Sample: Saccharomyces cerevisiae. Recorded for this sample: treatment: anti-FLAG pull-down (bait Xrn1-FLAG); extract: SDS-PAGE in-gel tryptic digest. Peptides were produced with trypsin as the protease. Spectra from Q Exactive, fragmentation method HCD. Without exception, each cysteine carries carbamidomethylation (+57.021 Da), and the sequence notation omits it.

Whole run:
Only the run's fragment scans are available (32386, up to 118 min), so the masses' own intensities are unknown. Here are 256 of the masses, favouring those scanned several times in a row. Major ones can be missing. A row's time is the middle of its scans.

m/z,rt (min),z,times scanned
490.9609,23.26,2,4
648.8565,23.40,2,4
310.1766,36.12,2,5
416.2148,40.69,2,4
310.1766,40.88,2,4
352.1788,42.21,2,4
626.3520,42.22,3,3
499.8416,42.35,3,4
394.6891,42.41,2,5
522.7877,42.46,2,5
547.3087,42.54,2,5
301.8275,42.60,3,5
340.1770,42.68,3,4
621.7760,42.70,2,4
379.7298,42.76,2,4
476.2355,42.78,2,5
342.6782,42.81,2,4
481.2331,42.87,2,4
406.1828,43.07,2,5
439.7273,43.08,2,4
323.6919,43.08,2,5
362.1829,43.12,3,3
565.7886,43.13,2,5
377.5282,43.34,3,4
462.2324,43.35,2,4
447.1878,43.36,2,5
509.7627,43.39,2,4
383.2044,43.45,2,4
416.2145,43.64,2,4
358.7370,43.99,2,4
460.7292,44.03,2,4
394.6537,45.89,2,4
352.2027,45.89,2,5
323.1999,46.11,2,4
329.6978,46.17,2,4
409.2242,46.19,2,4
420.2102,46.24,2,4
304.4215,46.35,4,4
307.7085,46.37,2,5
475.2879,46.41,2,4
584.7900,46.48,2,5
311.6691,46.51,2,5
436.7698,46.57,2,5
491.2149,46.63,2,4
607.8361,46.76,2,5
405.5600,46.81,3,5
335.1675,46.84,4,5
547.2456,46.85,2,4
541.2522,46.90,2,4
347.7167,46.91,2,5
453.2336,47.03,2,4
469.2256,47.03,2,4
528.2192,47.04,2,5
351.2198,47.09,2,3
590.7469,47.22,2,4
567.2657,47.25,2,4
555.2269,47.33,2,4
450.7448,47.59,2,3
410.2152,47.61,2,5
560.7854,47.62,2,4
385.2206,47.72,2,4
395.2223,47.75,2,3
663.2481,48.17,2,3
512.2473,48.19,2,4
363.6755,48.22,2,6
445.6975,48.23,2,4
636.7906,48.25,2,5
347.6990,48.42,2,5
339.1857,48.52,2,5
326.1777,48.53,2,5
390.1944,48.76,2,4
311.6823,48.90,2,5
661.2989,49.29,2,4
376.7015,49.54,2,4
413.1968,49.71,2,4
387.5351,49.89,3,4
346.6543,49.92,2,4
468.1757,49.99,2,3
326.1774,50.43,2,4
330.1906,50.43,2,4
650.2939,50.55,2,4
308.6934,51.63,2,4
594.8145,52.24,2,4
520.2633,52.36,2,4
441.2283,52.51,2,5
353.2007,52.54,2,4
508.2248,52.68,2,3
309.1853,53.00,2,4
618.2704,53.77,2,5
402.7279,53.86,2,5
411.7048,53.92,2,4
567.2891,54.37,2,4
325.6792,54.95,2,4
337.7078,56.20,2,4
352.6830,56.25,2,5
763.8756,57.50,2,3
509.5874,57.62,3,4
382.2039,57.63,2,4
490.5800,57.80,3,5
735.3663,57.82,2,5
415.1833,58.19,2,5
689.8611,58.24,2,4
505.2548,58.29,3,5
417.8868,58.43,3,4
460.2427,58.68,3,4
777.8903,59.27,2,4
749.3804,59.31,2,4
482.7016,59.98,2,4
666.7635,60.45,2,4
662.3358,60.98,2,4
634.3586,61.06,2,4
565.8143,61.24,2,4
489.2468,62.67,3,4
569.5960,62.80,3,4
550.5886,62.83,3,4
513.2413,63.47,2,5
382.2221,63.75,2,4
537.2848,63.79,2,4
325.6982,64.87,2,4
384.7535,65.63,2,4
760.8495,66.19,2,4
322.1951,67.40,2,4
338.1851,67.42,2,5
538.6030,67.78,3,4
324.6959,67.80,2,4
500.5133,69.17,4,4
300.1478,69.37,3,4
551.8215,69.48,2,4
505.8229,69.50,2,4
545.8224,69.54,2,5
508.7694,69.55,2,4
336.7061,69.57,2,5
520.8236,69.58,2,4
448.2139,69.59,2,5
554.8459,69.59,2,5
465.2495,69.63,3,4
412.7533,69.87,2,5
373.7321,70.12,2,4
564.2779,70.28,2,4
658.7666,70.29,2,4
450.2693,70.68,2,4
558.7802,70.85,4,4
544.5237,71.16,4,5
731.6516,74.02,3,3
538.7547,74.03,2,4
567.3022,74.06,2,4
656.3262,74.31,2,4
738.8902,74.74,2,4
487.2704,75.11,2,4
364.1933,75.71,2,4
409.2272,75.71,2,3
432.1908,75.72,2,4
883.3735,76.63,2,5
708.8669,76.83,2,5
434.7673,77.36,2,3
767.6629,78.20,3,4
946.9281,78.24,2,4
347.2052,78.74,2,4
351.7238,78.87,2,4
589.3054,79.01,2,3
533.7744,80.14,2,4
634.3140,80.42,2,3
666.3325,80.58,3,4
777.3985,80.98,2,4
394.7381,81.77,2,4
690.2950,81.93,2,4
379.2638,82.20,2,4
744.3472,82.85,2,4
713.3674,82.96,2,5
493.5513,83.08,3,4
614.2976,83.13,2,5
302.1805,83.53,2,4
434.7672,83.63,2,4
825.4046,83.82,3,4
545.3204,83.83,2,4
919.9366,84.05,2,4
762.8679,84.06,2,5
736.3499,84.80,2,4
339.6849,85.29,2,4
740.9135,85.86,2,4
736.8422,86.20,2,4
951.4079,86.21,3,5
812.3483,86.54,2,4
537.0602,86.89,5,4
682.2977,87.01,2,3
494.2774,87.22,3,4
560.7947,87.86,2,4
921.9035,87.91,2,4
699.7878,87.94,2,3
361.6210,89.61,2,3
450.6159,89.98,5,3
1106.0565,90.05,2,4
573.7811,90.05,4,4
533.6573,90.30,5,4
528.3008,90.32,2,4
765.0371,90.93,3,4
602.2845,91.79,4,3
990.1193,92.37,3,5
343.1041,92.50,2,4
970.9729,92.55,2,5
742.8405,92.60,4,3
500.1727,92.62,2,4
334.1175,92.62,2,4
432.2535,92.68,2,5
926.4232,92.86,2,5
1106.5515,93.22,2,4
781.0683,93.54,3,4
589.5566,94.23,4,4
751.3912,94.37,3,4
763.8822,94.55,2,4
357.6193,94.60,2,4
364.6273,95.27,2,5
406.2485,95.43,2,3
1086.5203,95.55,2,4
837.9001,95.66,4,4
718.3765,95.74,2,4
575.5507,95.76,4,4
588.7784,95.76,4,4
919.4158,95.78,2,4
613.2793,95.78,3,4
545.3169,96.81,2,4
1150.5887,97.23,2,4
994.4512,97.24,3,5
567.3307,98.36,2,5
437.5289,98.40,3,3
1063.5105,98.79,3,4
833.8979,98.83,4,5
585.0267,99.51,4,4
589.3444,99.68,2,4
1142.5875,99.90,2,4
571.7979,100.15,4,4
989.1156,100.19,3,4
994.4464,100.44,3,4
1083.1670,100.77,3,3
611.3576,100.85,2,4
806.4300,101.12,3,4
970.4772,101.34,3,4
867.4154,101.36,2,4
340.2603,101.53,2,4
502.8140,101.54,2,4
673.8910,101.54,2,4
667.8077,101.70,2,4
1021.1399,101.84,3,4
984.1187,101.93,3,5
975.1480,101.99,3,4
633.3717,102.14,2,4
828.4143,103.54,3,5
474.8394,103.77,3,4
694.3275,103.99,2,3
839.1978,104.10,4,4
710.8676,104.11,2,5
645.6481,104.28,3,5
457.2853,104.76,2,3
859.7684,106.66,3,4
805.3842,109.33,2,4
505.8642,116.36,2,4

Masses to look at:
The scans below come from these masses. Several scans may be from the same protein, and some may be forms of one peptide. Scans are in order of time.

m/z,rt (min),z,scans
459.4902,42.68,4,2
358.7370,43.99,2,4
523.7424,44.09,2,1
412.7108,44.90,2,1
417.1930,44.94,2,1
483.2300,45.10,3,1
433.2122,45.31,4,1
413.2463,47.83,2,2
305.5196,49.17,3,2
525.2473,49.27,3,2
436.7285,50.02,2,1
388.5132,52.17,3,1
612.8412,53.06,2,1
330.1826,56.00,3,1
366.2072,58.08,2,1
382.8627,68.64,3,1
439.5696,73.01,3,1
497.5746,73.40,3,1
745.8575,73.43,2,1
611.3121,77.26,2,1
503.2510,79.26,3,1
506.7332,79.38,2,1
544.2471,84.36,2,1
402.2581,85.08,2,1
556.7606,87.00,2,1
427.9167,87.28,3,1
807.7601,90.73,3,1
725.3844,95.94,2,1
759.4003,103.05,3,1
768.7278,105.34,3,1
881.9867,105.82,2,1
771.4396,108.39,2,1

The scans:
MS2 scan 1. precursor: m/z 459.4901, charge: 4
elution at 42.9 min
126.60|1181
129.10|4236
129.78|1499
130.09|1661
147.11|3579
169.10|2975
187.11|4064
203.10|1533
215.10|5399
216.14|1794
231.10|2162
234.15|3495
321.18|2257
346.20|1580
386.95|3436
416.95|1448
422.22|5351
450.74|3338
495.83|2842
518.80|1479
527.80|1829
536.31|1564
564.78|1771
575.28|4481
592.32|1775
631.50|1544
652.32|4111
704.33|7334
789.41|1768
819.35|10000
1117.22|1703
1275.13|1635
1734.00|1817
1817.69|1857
Sequence: KKEEAKPAATETETSSK
Chance of being right: 90%
Identified fragments: y1 147.11; y2 234.15; y3 321.18; y4 422.22; y6 652.32; b2 2+ 129.10; b10 2+ 527.80; b11 2+ 592.32; y1-NH3 130.09; y2-H2O 216.14; y4-NH3 2+ 203.10; b10-H2O 2+ 518.80

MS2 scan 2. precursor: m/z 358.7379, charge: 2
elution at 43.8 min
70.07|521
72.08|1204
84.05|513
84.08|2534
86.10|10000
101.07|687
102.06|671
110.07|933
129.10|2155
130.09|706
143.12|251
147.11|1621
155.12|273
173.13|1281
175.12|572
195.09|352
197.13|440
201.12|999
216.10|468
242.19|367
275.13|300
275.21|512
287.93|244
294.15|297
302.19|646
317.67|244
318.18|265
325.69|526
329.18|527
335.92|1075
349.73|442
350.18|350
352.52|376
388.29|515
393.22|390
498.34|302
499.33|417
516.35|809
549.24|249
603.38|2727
Sequence: SLGAKLK
Chance of being right: 50%
Alternative assignments: anything else - 50%
Identified fragments: y1 147.11; y3 388.29; y5 516.35; b2 201.12; b4 329.18; y1-H2O 129.10; y1-NH3 130.09; y2-H2O 242.19; y5-NH3 499.33; a2 173.13; precursor-H2O 2+ 349.73; immonium K-NH3 84.08; immonium L/I 86.10

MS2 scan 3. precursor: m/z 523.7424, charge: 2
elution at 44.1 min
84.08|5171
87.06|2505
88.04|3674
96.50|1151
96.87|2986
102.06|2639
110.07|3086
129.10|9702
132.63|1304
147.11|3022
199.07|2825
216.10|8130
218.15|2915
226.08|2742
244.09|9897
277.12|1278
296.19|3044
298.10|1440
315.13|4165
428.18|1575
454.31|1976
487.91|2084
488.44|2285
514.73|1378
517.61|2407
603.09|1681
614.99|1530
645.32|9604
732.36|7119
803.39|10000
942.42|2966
Sequence: NEASPNTDAK
Chance of being right: 99%
Identified fragments: y1 147.11; y2 218.15; y6 645.32; y7 732.36; y8 803.39; b2 244.09; b3 315.13; y1-H2O 129.10; b2-H2O 226.08; b3-NH3 298.10; a1 87.06; a2 216.10; PNTD internal 428.18; immonium K-NH3 84.08; immonium D 88.04; immonium E 102.06

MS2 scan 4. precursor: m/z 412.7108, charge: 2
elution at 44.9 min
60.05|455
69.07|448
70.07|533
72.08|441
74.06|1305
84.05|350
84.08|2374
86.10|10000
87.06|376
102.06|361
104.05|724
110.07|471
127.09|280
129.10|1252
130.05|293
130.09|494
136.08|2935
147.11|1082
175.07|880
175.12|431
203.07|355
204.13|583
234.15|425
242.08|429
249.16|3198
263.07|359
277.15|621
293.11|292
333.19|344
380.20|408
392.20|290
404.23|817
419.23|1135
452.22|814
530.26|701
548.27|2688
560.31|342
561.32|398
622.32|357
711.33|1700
Sequence: IYESQGK
Chance of being right: 99%
Identified fragments: y1 147.11; y2 204.13; y4 419.23; y5 548.27; y6 711.33; b2 277.15; y1-H2O 129.10; y1-NH3 130.09; y5-H2O 530.26; a2 249.16; YE internal 293.11; immonium S 60.05; immonium E-H2O 84.05; immonium K-NH3 84.08; immonium L/I 86.10; immonium E 102.06; immonium Y 136.08

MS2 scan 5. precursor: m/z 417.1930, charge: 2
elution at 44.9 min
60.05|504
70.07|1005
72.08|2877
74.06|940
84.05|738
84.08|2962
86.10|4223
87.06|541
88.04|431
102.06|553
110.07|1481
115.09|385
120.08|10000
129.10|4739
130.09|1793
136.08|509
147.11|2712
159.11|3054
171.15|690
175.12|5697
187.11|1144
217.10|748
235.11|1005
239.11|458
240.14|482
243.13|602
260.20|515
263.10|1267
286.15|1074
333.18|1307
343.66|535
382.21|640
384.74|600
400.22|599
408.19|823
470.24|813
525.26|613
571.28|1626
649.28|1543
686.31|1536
Sequence: FDTHGEK
Chance of being right: 99%
Identified fragments: y1 147.11; y3 333.18; y4 470.24; y5 571.28; y5 2+ 286.15; y6 686.31; y6 2+ 343.66; b2 263.10; y1-H2O 129.10; y1-NH3 130.09; a2 235.11; precursor-H2O 2+ 408.19; TH internal 239.11; immonium T 74.06; immonium E-H2O 84.05; immonium K-NH3 84.08; immonium D 88.04; immonium E 102.06; immonium H 110.07; immonium F 120.08

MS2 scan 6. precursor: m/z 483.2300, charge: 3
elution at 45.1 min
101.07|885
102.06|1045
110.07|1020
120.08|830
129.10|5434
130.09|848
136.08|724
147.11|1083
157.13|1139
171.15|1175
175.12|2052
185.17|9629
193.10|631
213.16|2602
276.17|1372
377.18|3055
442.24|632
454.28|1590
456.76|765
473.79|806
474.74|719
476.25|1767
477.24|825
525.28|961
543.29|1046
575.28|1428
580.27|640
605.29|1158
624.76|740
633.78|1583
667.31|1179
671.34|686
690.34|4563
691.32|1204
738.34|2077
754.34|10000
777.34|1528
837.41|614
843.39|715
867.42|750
Sequence: RPSTTQGDEVSDR
Chance of being right: 99%
Identified fragments: y1 175.12; y3 377.18; y4 476.25; y5 605.29; y7 777.34; b4 442.24; b5 543.29; b6 671.34; b8 843.39; b5-H2O 525.28; immonium Q 101.07; immonium E 102.06

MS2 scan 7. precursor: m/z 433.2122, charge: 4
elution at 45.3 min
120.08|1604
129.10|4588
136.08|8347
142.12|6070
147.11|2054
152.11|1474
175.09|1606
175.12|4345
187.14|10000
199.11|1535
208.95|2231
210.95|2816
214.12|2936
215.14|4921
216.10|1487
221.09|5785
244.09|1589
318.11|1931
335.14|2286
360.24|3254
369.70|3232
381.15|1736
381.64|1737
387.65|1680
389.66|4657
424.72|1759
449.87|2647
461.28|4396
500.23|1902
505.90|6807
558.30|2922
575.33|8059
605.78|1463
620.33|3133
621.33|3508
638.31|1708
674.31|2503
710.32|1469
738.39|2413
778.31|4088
Sequence: ITPAHDQNDYNTGKR
Chance of being right: 99%
Identified fragments: y1 175.12; y3 360.24; y4 461.28; y5 575.33; y6 738.39; y6 2+ 369.70; y10 2+ 605.78; y11 2+ 674.31; y11 3+ 449.87; y13 3+ 505.90; b2 215.14; y5-NH3 558.30; a2 187.14; TP internal 199.11; NT internal 216.10; DQ internal 244.09; immonium Y 136.08

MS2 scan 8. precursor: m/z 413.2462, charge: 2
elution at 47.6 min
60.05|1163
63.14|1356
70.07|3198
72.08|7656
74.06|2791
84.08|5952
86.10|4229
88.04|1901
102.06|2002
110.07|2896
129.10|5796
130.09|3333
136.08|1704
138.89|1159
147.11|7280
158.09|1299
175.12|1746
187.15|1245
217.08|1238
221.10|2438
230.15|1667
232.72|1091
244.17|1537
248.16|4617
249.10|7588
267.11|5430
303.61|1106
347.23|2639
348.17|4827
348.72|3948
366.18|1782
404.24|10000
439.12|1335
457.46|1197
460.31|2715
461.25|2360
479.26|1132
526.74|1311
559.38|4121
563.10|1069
Sequence: EHVLVTK
Chance of being right: 99%
Identified fragments: y1 147.11; y2 248.16; y3 347.23; y4 460.31; y5 559.38; y6 2+ 348.72; b2 267.11; b3 366.18; b4 479.26; y1-H2O 129.10; y1-NH3 130.09; y2-H2O 230.15; b2-H2O 249.10; b3-H2O 348.17; b4-H2O 461.25; a1 102.06; precursor-H2O 2+ 404.24; immonium V 72.08; immonium T 74.06; immonium K-NH3 84.08; immonium L/I 86.10; immonium H 110.07

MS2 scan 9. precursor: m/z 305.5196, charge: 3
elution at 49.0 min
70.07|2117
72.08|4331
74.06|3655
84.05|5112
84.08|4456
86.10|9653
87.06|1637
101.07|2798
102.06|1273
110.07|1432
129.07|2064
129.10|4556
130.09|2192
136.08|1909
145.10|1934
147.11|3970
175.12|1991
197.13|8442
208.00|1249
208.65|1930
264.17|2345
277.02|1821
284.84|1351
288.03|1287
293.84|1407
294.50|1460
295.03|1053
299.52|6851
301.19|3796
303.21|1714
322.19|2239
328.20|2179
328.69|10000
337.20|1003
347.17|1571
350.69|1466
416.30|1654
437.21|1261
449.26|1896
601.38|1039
Sequence: QIQELRK
Chance of being right: 90%
Identified fragments: y1 147.11; y1 2+ 74.06; y2 303.21; y3 416.30; y3 2+ 208.65; y5 2+ 337.20; y1-H2O 129.10; y1-NH3 130.09; y4-H2O 2+ 264.17; y5-H2O 2+ 328.20; y5-NH3 2+ 328.69; a1 101.07; precursor-H2O 3+ 299.52; immonium E-H2O 84.05; immonium K-NH3 84.08; immonium L/I 86.10; immonium E 102.06

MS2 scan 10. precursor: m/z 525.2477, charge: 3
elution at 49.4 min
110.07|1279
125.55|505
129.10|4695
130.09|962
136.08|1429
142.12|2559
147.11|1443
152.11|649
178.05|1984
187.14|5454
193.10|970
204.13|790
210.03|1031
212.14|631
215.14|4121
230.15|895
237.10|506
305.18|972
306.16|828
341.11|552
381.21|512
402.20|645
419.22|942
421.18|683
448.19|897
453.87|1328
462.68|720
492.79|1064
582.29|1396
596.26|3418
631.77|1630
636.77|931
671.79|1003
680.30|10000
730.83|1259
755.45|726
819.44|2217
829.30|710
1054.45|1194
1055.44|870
Relative to scan 7, the neutral mass is about 156.10 Da lighter. Shared peaks include that scan's b2. Moved by the same mass, divided by the ion's charge: scan 7's y3 to 204.13 (y2 here), y4 to 305.18 (y3 here), y5 to 419.22 (y4 here), y6 to 582.29 (y5 here), y11 2+ to 596.26 (y10 2+ here).
Sequence: ITPAHDQNDYNTGK
Chance of being right: 99%
Identified fragments: y1 147.11; y2 204.13; y3 305.18; y4 419.22; y5 582.29; y9 1054.45; y10 2+ 596.26; y11 2+ 631.77; y12 2+ 680.30; y12 3+ 453.87; y13 2+ 730.83; b2 215.14; y1-H2O 129.10; y1-NH3 130.09; y4-NH3 402.20; y12-NH3 2+ 671.79; a2 187.14; PAH internal 306.16; PAHD internal 421.18; immonium H 110.07; immonium Y 136.08

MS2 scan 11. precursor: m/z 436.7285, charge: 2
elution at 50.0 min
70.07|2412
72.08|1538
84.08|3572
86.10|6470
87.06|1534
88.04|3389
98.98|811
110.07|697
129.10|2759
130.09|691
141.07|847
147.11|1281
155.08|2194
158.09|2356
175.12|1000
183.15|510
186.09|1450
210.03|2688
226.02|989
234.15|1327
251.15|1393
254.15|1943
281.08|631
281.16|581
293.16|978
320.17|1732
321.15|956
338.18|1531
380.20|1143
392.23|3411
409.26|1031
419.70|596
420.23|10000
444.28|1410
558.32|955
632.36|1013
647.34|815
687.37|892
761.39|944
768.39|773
Sequence: NAENPISK
Chance of being right: 99%
Identified fragments: y1 147.11; y2 234.15; y4 444.28; y5 558.32; y6 687.37; b2 186.09; y1-H2O 129.10; y1-NH3 130.09; a1 87.06; a2 158.09; immonium P 70.07; immonium K-NH3 84.08; immonium L/I 86.10

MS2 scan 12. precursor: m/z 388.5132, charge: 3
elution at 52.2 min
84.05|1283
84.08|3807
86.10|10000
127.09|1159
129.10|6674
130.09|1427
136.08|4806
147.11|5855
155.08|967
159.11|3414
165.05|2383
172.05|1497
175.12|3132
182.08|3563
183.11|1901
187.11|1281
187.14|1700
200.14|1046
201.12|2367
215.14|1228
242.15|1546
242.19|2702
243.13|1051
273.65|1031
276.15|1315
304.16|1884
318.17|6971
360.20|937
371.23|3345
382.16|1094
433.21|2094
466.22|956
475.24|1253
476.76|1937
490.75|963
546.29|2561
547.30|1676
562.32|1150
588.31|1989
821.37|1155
Sequence: VDQSCVYHR
Chance of being right: 90%
Identified fragments: y1 175.12; y3 475.24; y6 821.37; y7-H2O 2+ 466.22; a2 187.11; immonium Q-NH3 84.05; immonium Y 136.08

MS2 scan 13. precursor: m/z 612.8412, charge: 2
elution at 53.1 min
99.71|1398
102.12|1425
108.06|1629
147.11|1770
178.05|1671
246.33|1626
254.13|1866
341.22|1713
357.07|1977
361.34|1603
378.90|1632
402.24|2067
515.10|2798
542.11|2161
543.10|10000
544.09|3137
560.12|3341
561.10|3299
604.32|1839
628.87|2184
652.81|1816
Sequence: no confident match

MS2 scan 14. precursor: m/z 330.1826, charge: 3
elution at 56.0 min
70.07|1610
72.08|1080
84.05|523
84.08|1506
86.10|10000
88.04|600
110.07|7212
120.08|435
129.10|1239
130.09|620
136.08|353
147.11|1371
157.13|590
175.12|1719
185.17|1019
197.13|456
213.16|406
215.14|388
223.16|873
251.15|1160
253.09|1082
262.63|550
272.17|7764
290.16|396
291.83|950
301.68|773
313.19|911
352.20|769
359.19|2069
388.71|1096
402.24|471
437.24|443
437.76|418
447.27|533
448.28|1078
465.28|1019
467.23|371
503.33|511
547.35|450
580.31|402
Sequence: HITLHDPR
Chance of being right: 99%
Identified fragments: y1 175.12; y2 272.17; y4 2+ 262.63; b2 251.15; b3 352.20; b4 465.28; b5 2+ 301.68; b6 2+ 359.19; b4-H2O 447.27; a2 223.16; IT-H2O internal 197.13; IT internal 215.14; HD internal 253.09; TLHD internal 467.23; immonium P 70.07; immonium L/I 86.10; immonium D 88.04; immonium H 110.07

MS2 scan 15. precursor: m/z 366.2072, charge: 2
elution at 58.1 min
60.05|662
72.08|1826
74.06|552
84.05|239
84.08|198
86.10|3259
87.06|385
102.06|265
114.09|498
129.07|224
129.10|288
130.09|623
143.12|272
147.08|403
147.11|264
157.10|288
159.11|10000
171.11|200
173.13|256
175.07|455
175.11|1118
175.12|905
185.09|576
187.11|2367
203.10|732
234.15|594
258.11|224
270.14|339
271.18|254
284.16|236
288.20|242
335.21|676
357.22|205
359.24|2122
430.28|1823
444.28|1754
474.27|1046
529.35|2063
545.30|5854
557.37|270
Sequence: SVADAIR
Chance of being right: 99%
Identified fragments: y1 175.12; y2 288.20; y3 359.24; y4 474.27; y5 545.30; b2 187.11; y2-NH3 271.18; a1 60.05; a2 159.11; VA-CO internal 143.12; VA internal 171.11; ADA internal 258.11; immonium V 72.08; immonium L/I 86.10

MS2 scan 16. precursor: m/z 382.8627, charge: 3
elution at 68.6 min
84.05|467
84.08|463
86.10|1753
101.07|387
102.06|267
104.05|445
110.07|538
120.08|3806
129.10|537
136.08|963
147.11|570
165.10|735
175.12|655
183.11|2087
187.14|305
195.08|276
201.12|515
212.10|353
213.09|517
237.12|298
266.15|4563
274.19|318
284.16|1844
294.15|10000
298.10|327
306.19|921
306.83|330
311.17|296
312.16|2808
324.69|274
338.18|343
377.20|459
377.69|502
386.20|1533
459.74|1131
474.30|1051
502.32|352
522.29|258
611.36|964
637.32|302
Sequence: EVFCHSLVR
Chance of being right: 99%
Identified fragments: y1 175.12; y2 274.19; y4 474.30; y5 611.36; y5 2+ 306.19; y6 2+ 386.20; y7 2+ 459.74; y7 3+ 306.83; y6-H2O 2+ 377.20; y6-NH3 2+ 377.69; a1 102.06; a2 201.12; HSL internal 338.18; immonium E-H2O 84.05; immonium L/I 86.10; immonium H 110.07; immonium F 120.08

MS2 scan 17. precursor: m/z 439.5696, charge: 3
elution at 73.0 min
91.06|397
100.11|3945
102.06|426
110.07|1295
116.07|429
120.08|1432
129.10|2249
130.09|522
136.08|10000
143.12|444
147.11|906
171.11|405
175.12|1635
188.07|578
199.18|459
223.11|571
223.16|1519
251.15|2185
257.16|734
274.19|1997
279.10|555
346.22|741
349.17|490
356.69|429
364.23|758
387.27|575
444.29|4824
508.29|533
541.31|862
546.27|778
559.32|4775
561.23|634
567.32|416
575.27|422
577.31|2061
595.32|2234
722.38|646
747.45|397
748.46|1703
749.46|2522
Sequence: HIISGSYDGIVR
Chance of being right: 99%
Identified fragments: y1 175.12; y2 274.19; y3 387.27; y4 444.29; y5 559.32; y6 722.38; b2 251.15; b3 364.23; b5 508.29; b6 595.32; y2-NH3 257.16; y5-H2O 541.31; b3-H2O 346.22; b6-H2O 577.31; a2 223.16; GI-CO internal 143.12; GI internal 171.11; YD internal 279.10; immonium H 110.07; immonium Y 136.08

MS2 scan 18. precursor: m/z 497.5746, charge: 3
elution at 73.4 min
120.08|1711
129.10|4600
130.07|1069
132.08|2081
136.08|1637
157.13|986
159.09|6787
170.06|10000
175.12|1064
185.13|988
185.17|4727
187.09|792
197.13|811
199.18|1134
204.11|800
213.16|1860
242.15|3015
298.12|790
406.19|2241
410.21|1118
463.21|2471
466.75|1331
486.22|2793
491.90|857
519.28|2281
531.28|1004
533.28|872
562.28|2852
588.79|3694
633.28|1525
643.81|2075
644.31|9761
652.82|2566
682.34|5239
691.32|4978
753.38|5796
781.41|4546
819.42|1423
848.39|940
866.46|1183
Sequence: WQDELKEVCQR
Chance of being right: 99%
Identified fragments: y1 175.12; y3 463.21; y4 562.28; y5 691.32; y6 819.42; y6 2+ 410.21; y7 2+ 466.75; y8 2+ 531.28; y9 2+ 588.79; y10 2+ 652.82; y10-H2O 2+ 643.81; y10-NH3 2+ 644.31; b2-NH3 298.12; precursor-NH3 3+ 491.90; QDEL internal 486.22; immonium W 159.09

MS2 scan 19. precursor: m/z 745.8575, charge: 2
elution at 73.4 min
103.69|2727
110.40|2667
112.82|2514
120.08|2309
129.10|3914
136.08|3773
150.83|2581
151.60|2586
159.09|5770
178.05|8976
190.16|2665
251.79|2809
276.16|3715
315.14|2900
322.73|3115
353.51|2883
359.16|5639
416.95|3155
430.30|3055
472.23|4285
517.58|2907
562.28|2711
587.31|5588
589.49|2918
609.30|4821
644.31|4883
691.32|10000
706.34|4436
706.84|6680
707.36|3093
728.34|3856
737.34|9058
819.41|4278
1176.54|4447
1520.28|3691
Same neutral mass as scan 18, at another charge and at about the same time. The peaks in common include that scan's y4, y5 and y6.
Sequence: WQDELKEVCQR
Chance of being right: 90%
Identified fragments: y4 562.28; y5 691.32; y6 819.41; b2 315.14; y10-NH3 2+ 644.31; precursor-NH3 2+ 737.34; immonium W 159.09

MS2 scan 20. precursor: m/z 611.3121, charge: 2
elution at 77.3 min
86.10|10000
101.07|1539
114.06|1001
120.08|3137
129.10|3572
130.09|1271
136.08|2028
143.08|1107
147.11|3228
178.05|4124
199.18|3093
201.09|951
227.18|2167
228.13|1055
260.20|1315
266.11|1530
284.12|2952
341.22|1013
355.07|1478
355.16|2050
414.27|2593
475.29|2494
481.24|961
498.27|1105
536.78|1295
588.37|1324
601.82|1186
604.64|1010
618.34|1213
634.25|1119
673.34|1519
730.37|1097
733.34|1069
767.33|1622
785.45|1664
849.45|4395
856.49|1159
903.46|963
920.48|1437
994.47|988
Sequence: (+42.01)-ASTANM(+15.99)ISQLK
Chance of being right: 99%
Identified fragments: y1 147.11; y2 260.20; y4 475.29; y5 588.37; y7 849.45; y8 920.48; b1 114.06; b2 201.09; b6 634.25; y1-H2O 129.10; y1-NH3 130.09; y7-CH4SO 785.45; y8-CH4SO 856.49; y8-NH3 903.46; b3-H2O 284.12; b4-H2O 355.16; immonium L/I 86.10; immonium Q 101.07

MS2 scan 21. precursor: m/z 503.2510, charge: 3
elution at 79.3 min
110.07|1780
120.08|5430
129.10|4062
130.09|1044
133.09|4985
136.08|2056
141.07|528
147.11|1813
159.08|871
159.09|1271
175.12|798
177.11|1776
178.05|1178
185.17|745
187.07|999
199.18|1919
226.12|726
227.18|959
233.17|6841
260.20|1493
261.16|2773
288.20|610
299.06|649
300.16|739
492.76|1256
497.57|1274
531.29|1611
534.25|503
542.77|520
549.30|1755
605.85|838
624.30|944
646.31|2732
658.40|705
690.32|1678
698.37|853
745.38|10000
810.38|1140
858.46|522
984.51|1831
Sequence: KGFEVHWAEYNK
Chance of being right: 99%
Identified fragments: y1 147.11; y2 261.16; y5 624.30; y6 810.38; y11 2+ 690.32; b6 698.37; b9 2+ 542.77; y1-H2O 129.10; y1-NH3 130.09; b9-NH3 2+ 534.25; precursor-NH3 3+ 497.57; immonium H 110.07; immonium F 120.08; immonium Y 136.08; immonium W 159.09

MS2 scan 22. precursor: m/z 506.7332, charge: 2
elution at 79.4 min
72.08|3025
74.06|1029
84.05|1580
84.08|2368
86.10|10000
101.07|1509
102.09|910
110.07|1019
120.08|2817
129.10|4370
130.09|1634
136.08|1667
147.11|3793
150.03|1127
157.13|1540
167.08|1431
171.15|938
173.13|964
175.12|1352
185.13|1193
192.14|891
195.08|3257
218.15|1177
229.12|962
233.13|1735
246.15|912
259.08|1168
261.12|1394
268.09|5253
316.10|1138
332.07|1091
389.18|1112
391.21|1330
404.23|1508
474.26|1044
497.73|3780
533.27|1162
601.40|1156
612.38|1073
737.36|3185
Sequence: QM(+15.99)GFEWAK
Chance of being right: 99%
Identified fragments: y1 147.11; y2 218.15; y3 404.23; y4 533.27; y6 737.36; y1-H2O 129.10; y1-NH3 130.09; b2-NH3 259.08; b3-NH3 316.10; a1 101.07; precursor-H2O 2+ 497.73; immonium E-H2O 84.05; immonium K-NH3 84.08; immonium F 120.08

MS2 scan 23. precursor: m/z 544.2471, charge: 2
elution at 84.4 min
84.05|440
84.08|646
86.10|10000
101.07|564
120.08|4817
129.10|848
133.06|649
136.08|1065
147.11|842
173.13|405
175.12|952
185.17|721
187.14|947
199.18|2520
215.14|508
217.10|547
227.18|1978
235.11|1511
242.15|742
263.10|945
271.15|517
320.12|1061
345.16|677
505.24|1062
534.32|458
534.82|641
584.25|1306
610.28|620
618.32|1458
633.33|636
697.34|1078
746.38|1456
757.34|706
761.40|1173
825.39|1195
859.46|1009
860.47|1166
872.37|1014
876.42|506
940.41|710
Sequence: FDGALFM(+15.99)DR
Chance of being right: 99%
Identified fragments: y1 175.12; y4 584.25; y5 697.34; y7 825.39; b2 263.10; b3 320.12; y5-CH4SO 633.33; y7-CH4SO 761.40; y8-CH4SO 876.42; a2 235.11; GAL internal 242.15; immonium L/I 86.10; immonium F 120.08

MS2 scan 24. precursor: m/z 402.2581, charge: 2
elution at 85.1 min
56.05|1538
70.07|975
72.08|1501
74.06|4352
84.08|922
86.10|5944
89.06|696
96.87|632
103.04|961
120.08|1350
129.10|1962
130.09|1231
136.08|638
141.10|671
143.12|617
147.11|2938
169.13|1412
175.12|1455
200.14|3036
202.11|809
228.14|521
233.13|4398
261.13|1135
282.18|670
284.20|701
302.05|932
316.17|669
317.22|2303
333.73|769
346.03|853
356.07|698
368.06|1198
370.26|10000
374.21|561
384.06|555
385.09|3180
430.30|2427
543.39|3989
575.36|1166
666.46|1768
Sequence: M(+15.99)ILLGLK
Chance of being right: 99%
Identified fragments: y1 147.11; y3 317.22; y4 430.30; y5 543.39; b2 261.13; b3 374.21; y1-H2O 129.10; y1-NH3 130.09; a2 233.13; precursor-CH4SO 2+ 370.26; LLG internal 284.20; immonium K-NH3 84.08; immonium L/I 86.10

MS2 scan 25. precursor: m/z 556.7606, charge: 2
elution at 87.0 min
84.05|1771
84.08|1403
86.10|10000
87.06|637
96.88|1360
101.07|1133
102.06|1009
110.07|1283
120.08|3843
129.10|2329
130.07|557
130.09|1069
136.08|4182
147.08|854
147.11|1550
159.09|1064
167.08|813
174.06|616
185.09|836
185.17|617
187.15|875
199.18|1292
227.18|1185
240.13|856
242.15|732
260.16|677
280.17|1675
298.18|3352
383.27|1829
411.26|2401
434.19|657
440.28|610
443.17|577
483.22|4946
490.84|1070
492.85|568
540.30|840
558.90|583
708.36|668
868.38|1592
Sequence: FPCGDFLEK
Chance of being right: 99%
Identified fragments: y1 147.11; y6 708.36; y7 868.38; y8 2+ 483.22; y1-H2O 129.10; y1-NH3 130.09; immonium E-H2O 84.05; immonium K-NH3 84.08; immonium L/I 86.10; immonium E 102.06; immonium F 120.08

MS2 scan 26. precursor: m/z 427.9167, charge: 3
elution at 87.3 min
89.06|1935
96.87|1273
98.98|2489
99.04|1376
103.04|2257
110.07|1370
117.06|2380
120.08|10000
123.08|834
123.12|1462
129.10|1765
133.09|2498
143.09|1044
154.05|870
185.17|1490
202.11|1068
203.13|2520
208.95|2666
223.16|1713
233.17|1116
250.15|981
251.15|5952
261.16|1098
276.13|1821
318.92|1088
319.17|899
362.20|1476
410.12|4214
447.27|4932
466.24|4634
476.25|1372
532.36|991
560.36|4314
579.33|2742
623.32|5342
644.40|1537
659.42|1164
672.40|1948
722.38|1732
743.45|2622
Sequence: HLPVLVFNTNK
Chance of being right: 99%
Identified fragments: y2 261.16; y3 362.20; y4 476.25; y5 623.32; y6 722.38; b2 251.15; b4 447.27; b5 560.36; b6 659.42; y1-H2O 129.10; a2 223.16; a5 532.36; immonium H 110.07; immonium F 120.08
Likely also present: AGFLFSGR [z=2] - b3 276.13; y3 319.17; y4 466.24; y5 579.33

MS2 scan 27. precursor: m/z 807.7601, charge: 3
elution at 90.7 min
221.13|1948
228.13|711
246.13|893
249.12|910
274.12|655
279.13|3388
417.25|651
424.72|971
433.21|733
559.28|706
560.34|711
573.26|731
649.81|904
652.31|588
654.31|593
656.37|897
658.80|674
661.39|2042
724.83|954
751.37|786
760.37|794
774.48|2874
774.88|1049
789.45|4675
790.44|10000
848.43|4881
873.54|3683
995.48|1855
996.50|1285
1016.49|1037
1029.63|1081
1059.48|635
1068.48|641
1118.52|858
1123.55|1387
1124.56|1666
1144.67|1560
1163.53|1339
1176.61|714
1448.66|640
Sequence: KVGGTIDDTEM(+15.99)IDGVVLTQTAIK picked at isotope +1
Chance of being right: 90%
Identified fragments: y5 560.34; y6 661.39; y7 774.48; y8 873.54; y10 1029.63; b10 1016.49; b11 1163.53; b14 1448.66; b14 2+ 724.83; b11-H2O 2+ 573.26

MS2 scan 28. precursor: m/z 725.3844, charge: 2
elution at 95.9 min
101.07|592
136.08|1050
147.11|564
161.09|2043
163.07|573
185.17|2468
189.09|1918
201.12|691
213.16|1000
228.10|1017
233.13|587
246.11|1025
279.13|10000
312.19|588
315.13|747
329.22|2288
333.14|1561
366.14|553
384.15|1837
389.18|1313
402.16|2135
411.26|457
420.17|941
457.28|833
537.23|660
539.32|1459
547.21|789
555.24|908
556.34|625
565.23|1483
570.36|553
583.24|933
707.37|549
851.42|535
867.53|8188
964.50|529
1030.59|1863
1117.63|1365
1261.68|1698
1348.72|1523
Sequence: TVKQLIM(+15.99)ESQEK
Chance of being right: 90%
Identified fragments: y1 147.11; y11 1348.72; b2 201.12; b3 329.22; b4 457.28; b5 570.36; b3-NH3 312.19; immonium Q 101.07

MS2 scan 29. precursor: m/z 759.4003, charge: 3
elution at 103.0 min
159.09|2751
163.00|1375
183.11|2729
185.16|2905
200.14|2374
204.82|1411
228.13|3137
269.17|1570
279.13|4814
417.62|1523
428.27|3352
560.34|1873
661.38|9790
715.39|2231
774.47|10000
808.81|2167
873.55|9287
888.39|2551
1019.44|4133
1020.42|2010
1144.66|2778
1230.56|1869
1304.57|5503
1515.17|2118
Sequence: VGGTIDDTEMIDGVVLTQTAIK
Chance of being right: 90%
Identified fragments: y5 560.34; y6 661.38; y7 774.47; y8 873.55; y11 1144.66; b9 888.39; b10 1019.44; b13 1304.57; y8-H2O 2+ 428.27

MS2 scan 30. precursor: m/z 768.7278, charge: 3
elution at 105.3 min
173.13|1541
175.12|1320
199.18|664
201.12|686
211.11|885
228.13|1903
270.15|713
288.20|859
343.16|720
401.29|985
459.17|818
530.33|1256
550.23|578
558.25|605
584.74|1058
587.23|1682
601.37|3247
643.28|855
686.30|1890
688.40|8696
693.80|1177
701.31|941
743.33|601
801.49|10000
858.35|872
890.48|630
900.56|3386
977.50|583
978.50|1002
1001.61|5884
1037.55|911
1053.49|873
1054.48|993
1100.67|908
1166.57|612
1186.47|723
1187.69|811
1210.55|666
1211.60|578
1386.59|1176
Sequence: VQDDEVGDGTTSVTVLSAELLR
Chance of being right: 99%
Identified fragments: y1 175.12; y2 288.20; y3 401.29; y4 530.33; y5 601.37; y6 688.40; y7 801.49; y8 900.56; y9 1001.61; y10 1100.67; y11 1187.69; b2 228.13; b3 343.16; b5 587.23; b6 686.30; b8 858.35; b2-NH3 211.11; b12-H2O 1186.47; b14-H2O 1386.59; VT-CO internal 173.13; VT internal 201.12; DDEV internal 459.17

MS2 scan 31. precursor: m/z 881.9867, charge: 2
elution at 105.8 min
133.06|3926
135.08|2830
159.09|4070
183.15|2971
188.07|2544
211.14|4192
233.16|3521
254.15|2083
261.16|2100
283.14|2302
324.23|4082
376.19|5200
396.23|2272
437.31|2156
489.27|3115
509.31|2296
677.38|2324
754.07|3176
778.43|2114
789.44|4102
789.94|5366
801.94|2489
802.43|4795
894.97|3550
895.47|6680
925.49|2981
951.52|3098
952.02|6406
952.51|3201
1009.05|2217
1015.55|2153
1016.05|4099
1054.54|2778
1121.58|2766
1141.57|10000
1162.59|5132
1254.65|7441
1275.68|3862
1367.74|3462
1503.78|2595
Sequence: NAPLLLSEFTGSSSVLK
Chance of being right: 99%
Identified fragments: y7 677.38; y8 778.43; y9 925.49; y10 1054.54; y11 1141.57; y12 1254.65; y13 1367.74; y15 2+ 789.44; b3 283.14; b4 396.23; b5 509.31; b15 1503.78; PLL internal 324.23; PLLL internal 437.31; y15 2+ isotope 789.94

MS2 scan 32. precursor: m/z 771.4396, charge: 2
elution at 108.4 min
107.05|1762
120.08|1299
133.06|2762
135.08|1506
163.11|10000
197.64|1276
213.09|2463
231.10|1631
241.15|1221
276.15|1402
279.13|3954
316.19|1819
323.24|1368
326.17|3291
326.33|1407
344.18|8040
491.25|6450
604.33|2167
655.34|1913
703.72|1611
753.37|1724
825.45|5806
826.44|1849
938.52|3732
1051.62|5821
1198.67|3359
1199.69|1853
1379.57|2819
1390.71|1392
Sequence: (+42.01)-STLFLIGIHEIEK
Chance of being right: 90%
Identified fragments: y2 276.15; y5 655.34; y7 825.45; y8 938.52; y9 1051.62; y10 1198.67; b2 231.10; b3 344.18; b4 491.25; b5 604.33; b2-H2O 213.09; b3-H2O 326.17; a3 316.19; immonium F 120.08

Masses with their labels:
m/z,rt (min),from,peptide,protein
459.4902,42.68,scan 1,KKEEAKPAATETETSSK,CAM1
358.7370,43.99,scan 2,SLGAKLK (uncertain),"ROK1, if the peptide is right"
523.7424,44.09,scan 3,NEASPNTDAK,PFK1
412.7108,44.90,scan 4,IYESQGK,PGI1
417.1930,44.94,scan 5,FDTHGEK,PFK1
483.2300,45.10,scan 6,RPSTTQGDEVSDR,NOP2
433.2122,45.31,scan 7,ITPAHDQNDYNTGKR,VAS1
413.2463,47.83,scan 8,EHVLVTK,ADE57
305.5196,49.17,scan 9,QIQELRK,KRS1
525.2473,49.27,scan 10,ITPAHDQNDYNTGK,VAS1
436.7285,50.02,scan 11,NAENPISK,VTC4
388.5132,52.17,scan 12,VDQSCVYHR,SCT1
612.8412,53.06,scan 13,unlabelled,-
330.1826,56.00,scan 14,HITLHDPR,YTM1
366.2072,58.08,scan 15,SVADAIR,CCT4
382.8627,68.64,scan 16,EVFCHSLVR,VAS1
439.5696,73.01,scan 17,HIISGSYDGIVR,YTM1
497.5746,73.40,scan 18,WQDELKEVCQR,PFK1
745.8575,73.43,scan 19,WQDELKEVCQR,PFK1
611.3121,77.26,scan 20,(+42.01)-ASTANM(+15.99)ISQLK,YDR341C
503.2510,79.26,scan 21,KGFEVHWAEYNK,PFK1
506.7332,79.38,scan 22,QM(+15.99)GFEWAK,YDR341C
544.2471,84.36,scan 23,FDGALFM(+15.99)DR,GBP2
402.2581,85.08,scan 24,M(+15.99)ILLGLK,VAS1
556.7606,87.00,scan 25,FPCGDFLEK,YDR341C
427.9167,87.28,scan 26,HLPVLVFNTNK,VTC4
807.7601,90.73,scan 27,KVGGTIDDTEM(+15.99)IDGVVLTQTAIK picked at isotope +1,CCT4
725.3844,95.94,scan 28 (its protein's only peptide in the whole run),TVKQLIM(+15.99)ESQEK,NSL1 (rests on one peptide)
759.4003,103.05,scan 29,VGGTIDDTEMIDGVVLTQTAIK,CCT4
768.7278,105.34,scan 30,VQDDEVGDGTTSVTVLSAELLR,CCT2
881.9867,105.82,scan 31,NAPLLLSEFTGSSSVLK,TPS3
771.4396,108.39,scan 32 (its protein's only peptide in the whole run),(+42.01)-STLFLIGIHEIEK,PDE2 (rests on one peptide)

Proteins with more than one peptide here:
- Scans 3, 5, 18, 19 and 21: 4 peptides of ATP-dependent 6-phosphofructokinase subunit alpha (PFK1, P16861). These scans cover residues 430-440, 892-901, 907-913 and 953-964 of its 987 residues.
- Scans 7, 10, 16 and 24: 4 peptides of Valine--tRNA ligase, mitochondrial (VAS1, P07806). These scans cover residues 437-451, 674-680 and 689-697 of its 1104 residues.
- Scans 11 and 26: 2 peptides of Vacuolar transporter chaperone complex subunit 4 (VTC4, P47075). These scans cover residues 218-228 and 567-574 of its 721 residues.
- Scans 14 and 17: 2 peptides of Ribosome biogenesis protein YTM1 (YTM1, Q12024). These scans cover residues 117-128 and 352-359 of its 460 residues.
- Scans 15, 27 and 29: 3 peptides of T-complex protein 1 subunit delta (CCT4, P39078). These scans cover residues 30-36 and 199-221 of its 528 residues.
- Scans 20, 22 and 25: 3 peptides of Arginine--tRNA ligase, cytoplasmic (YDR341C, Q05506). These scans cover residues 2-12, 94-102 and 388-395 of its 607 residues.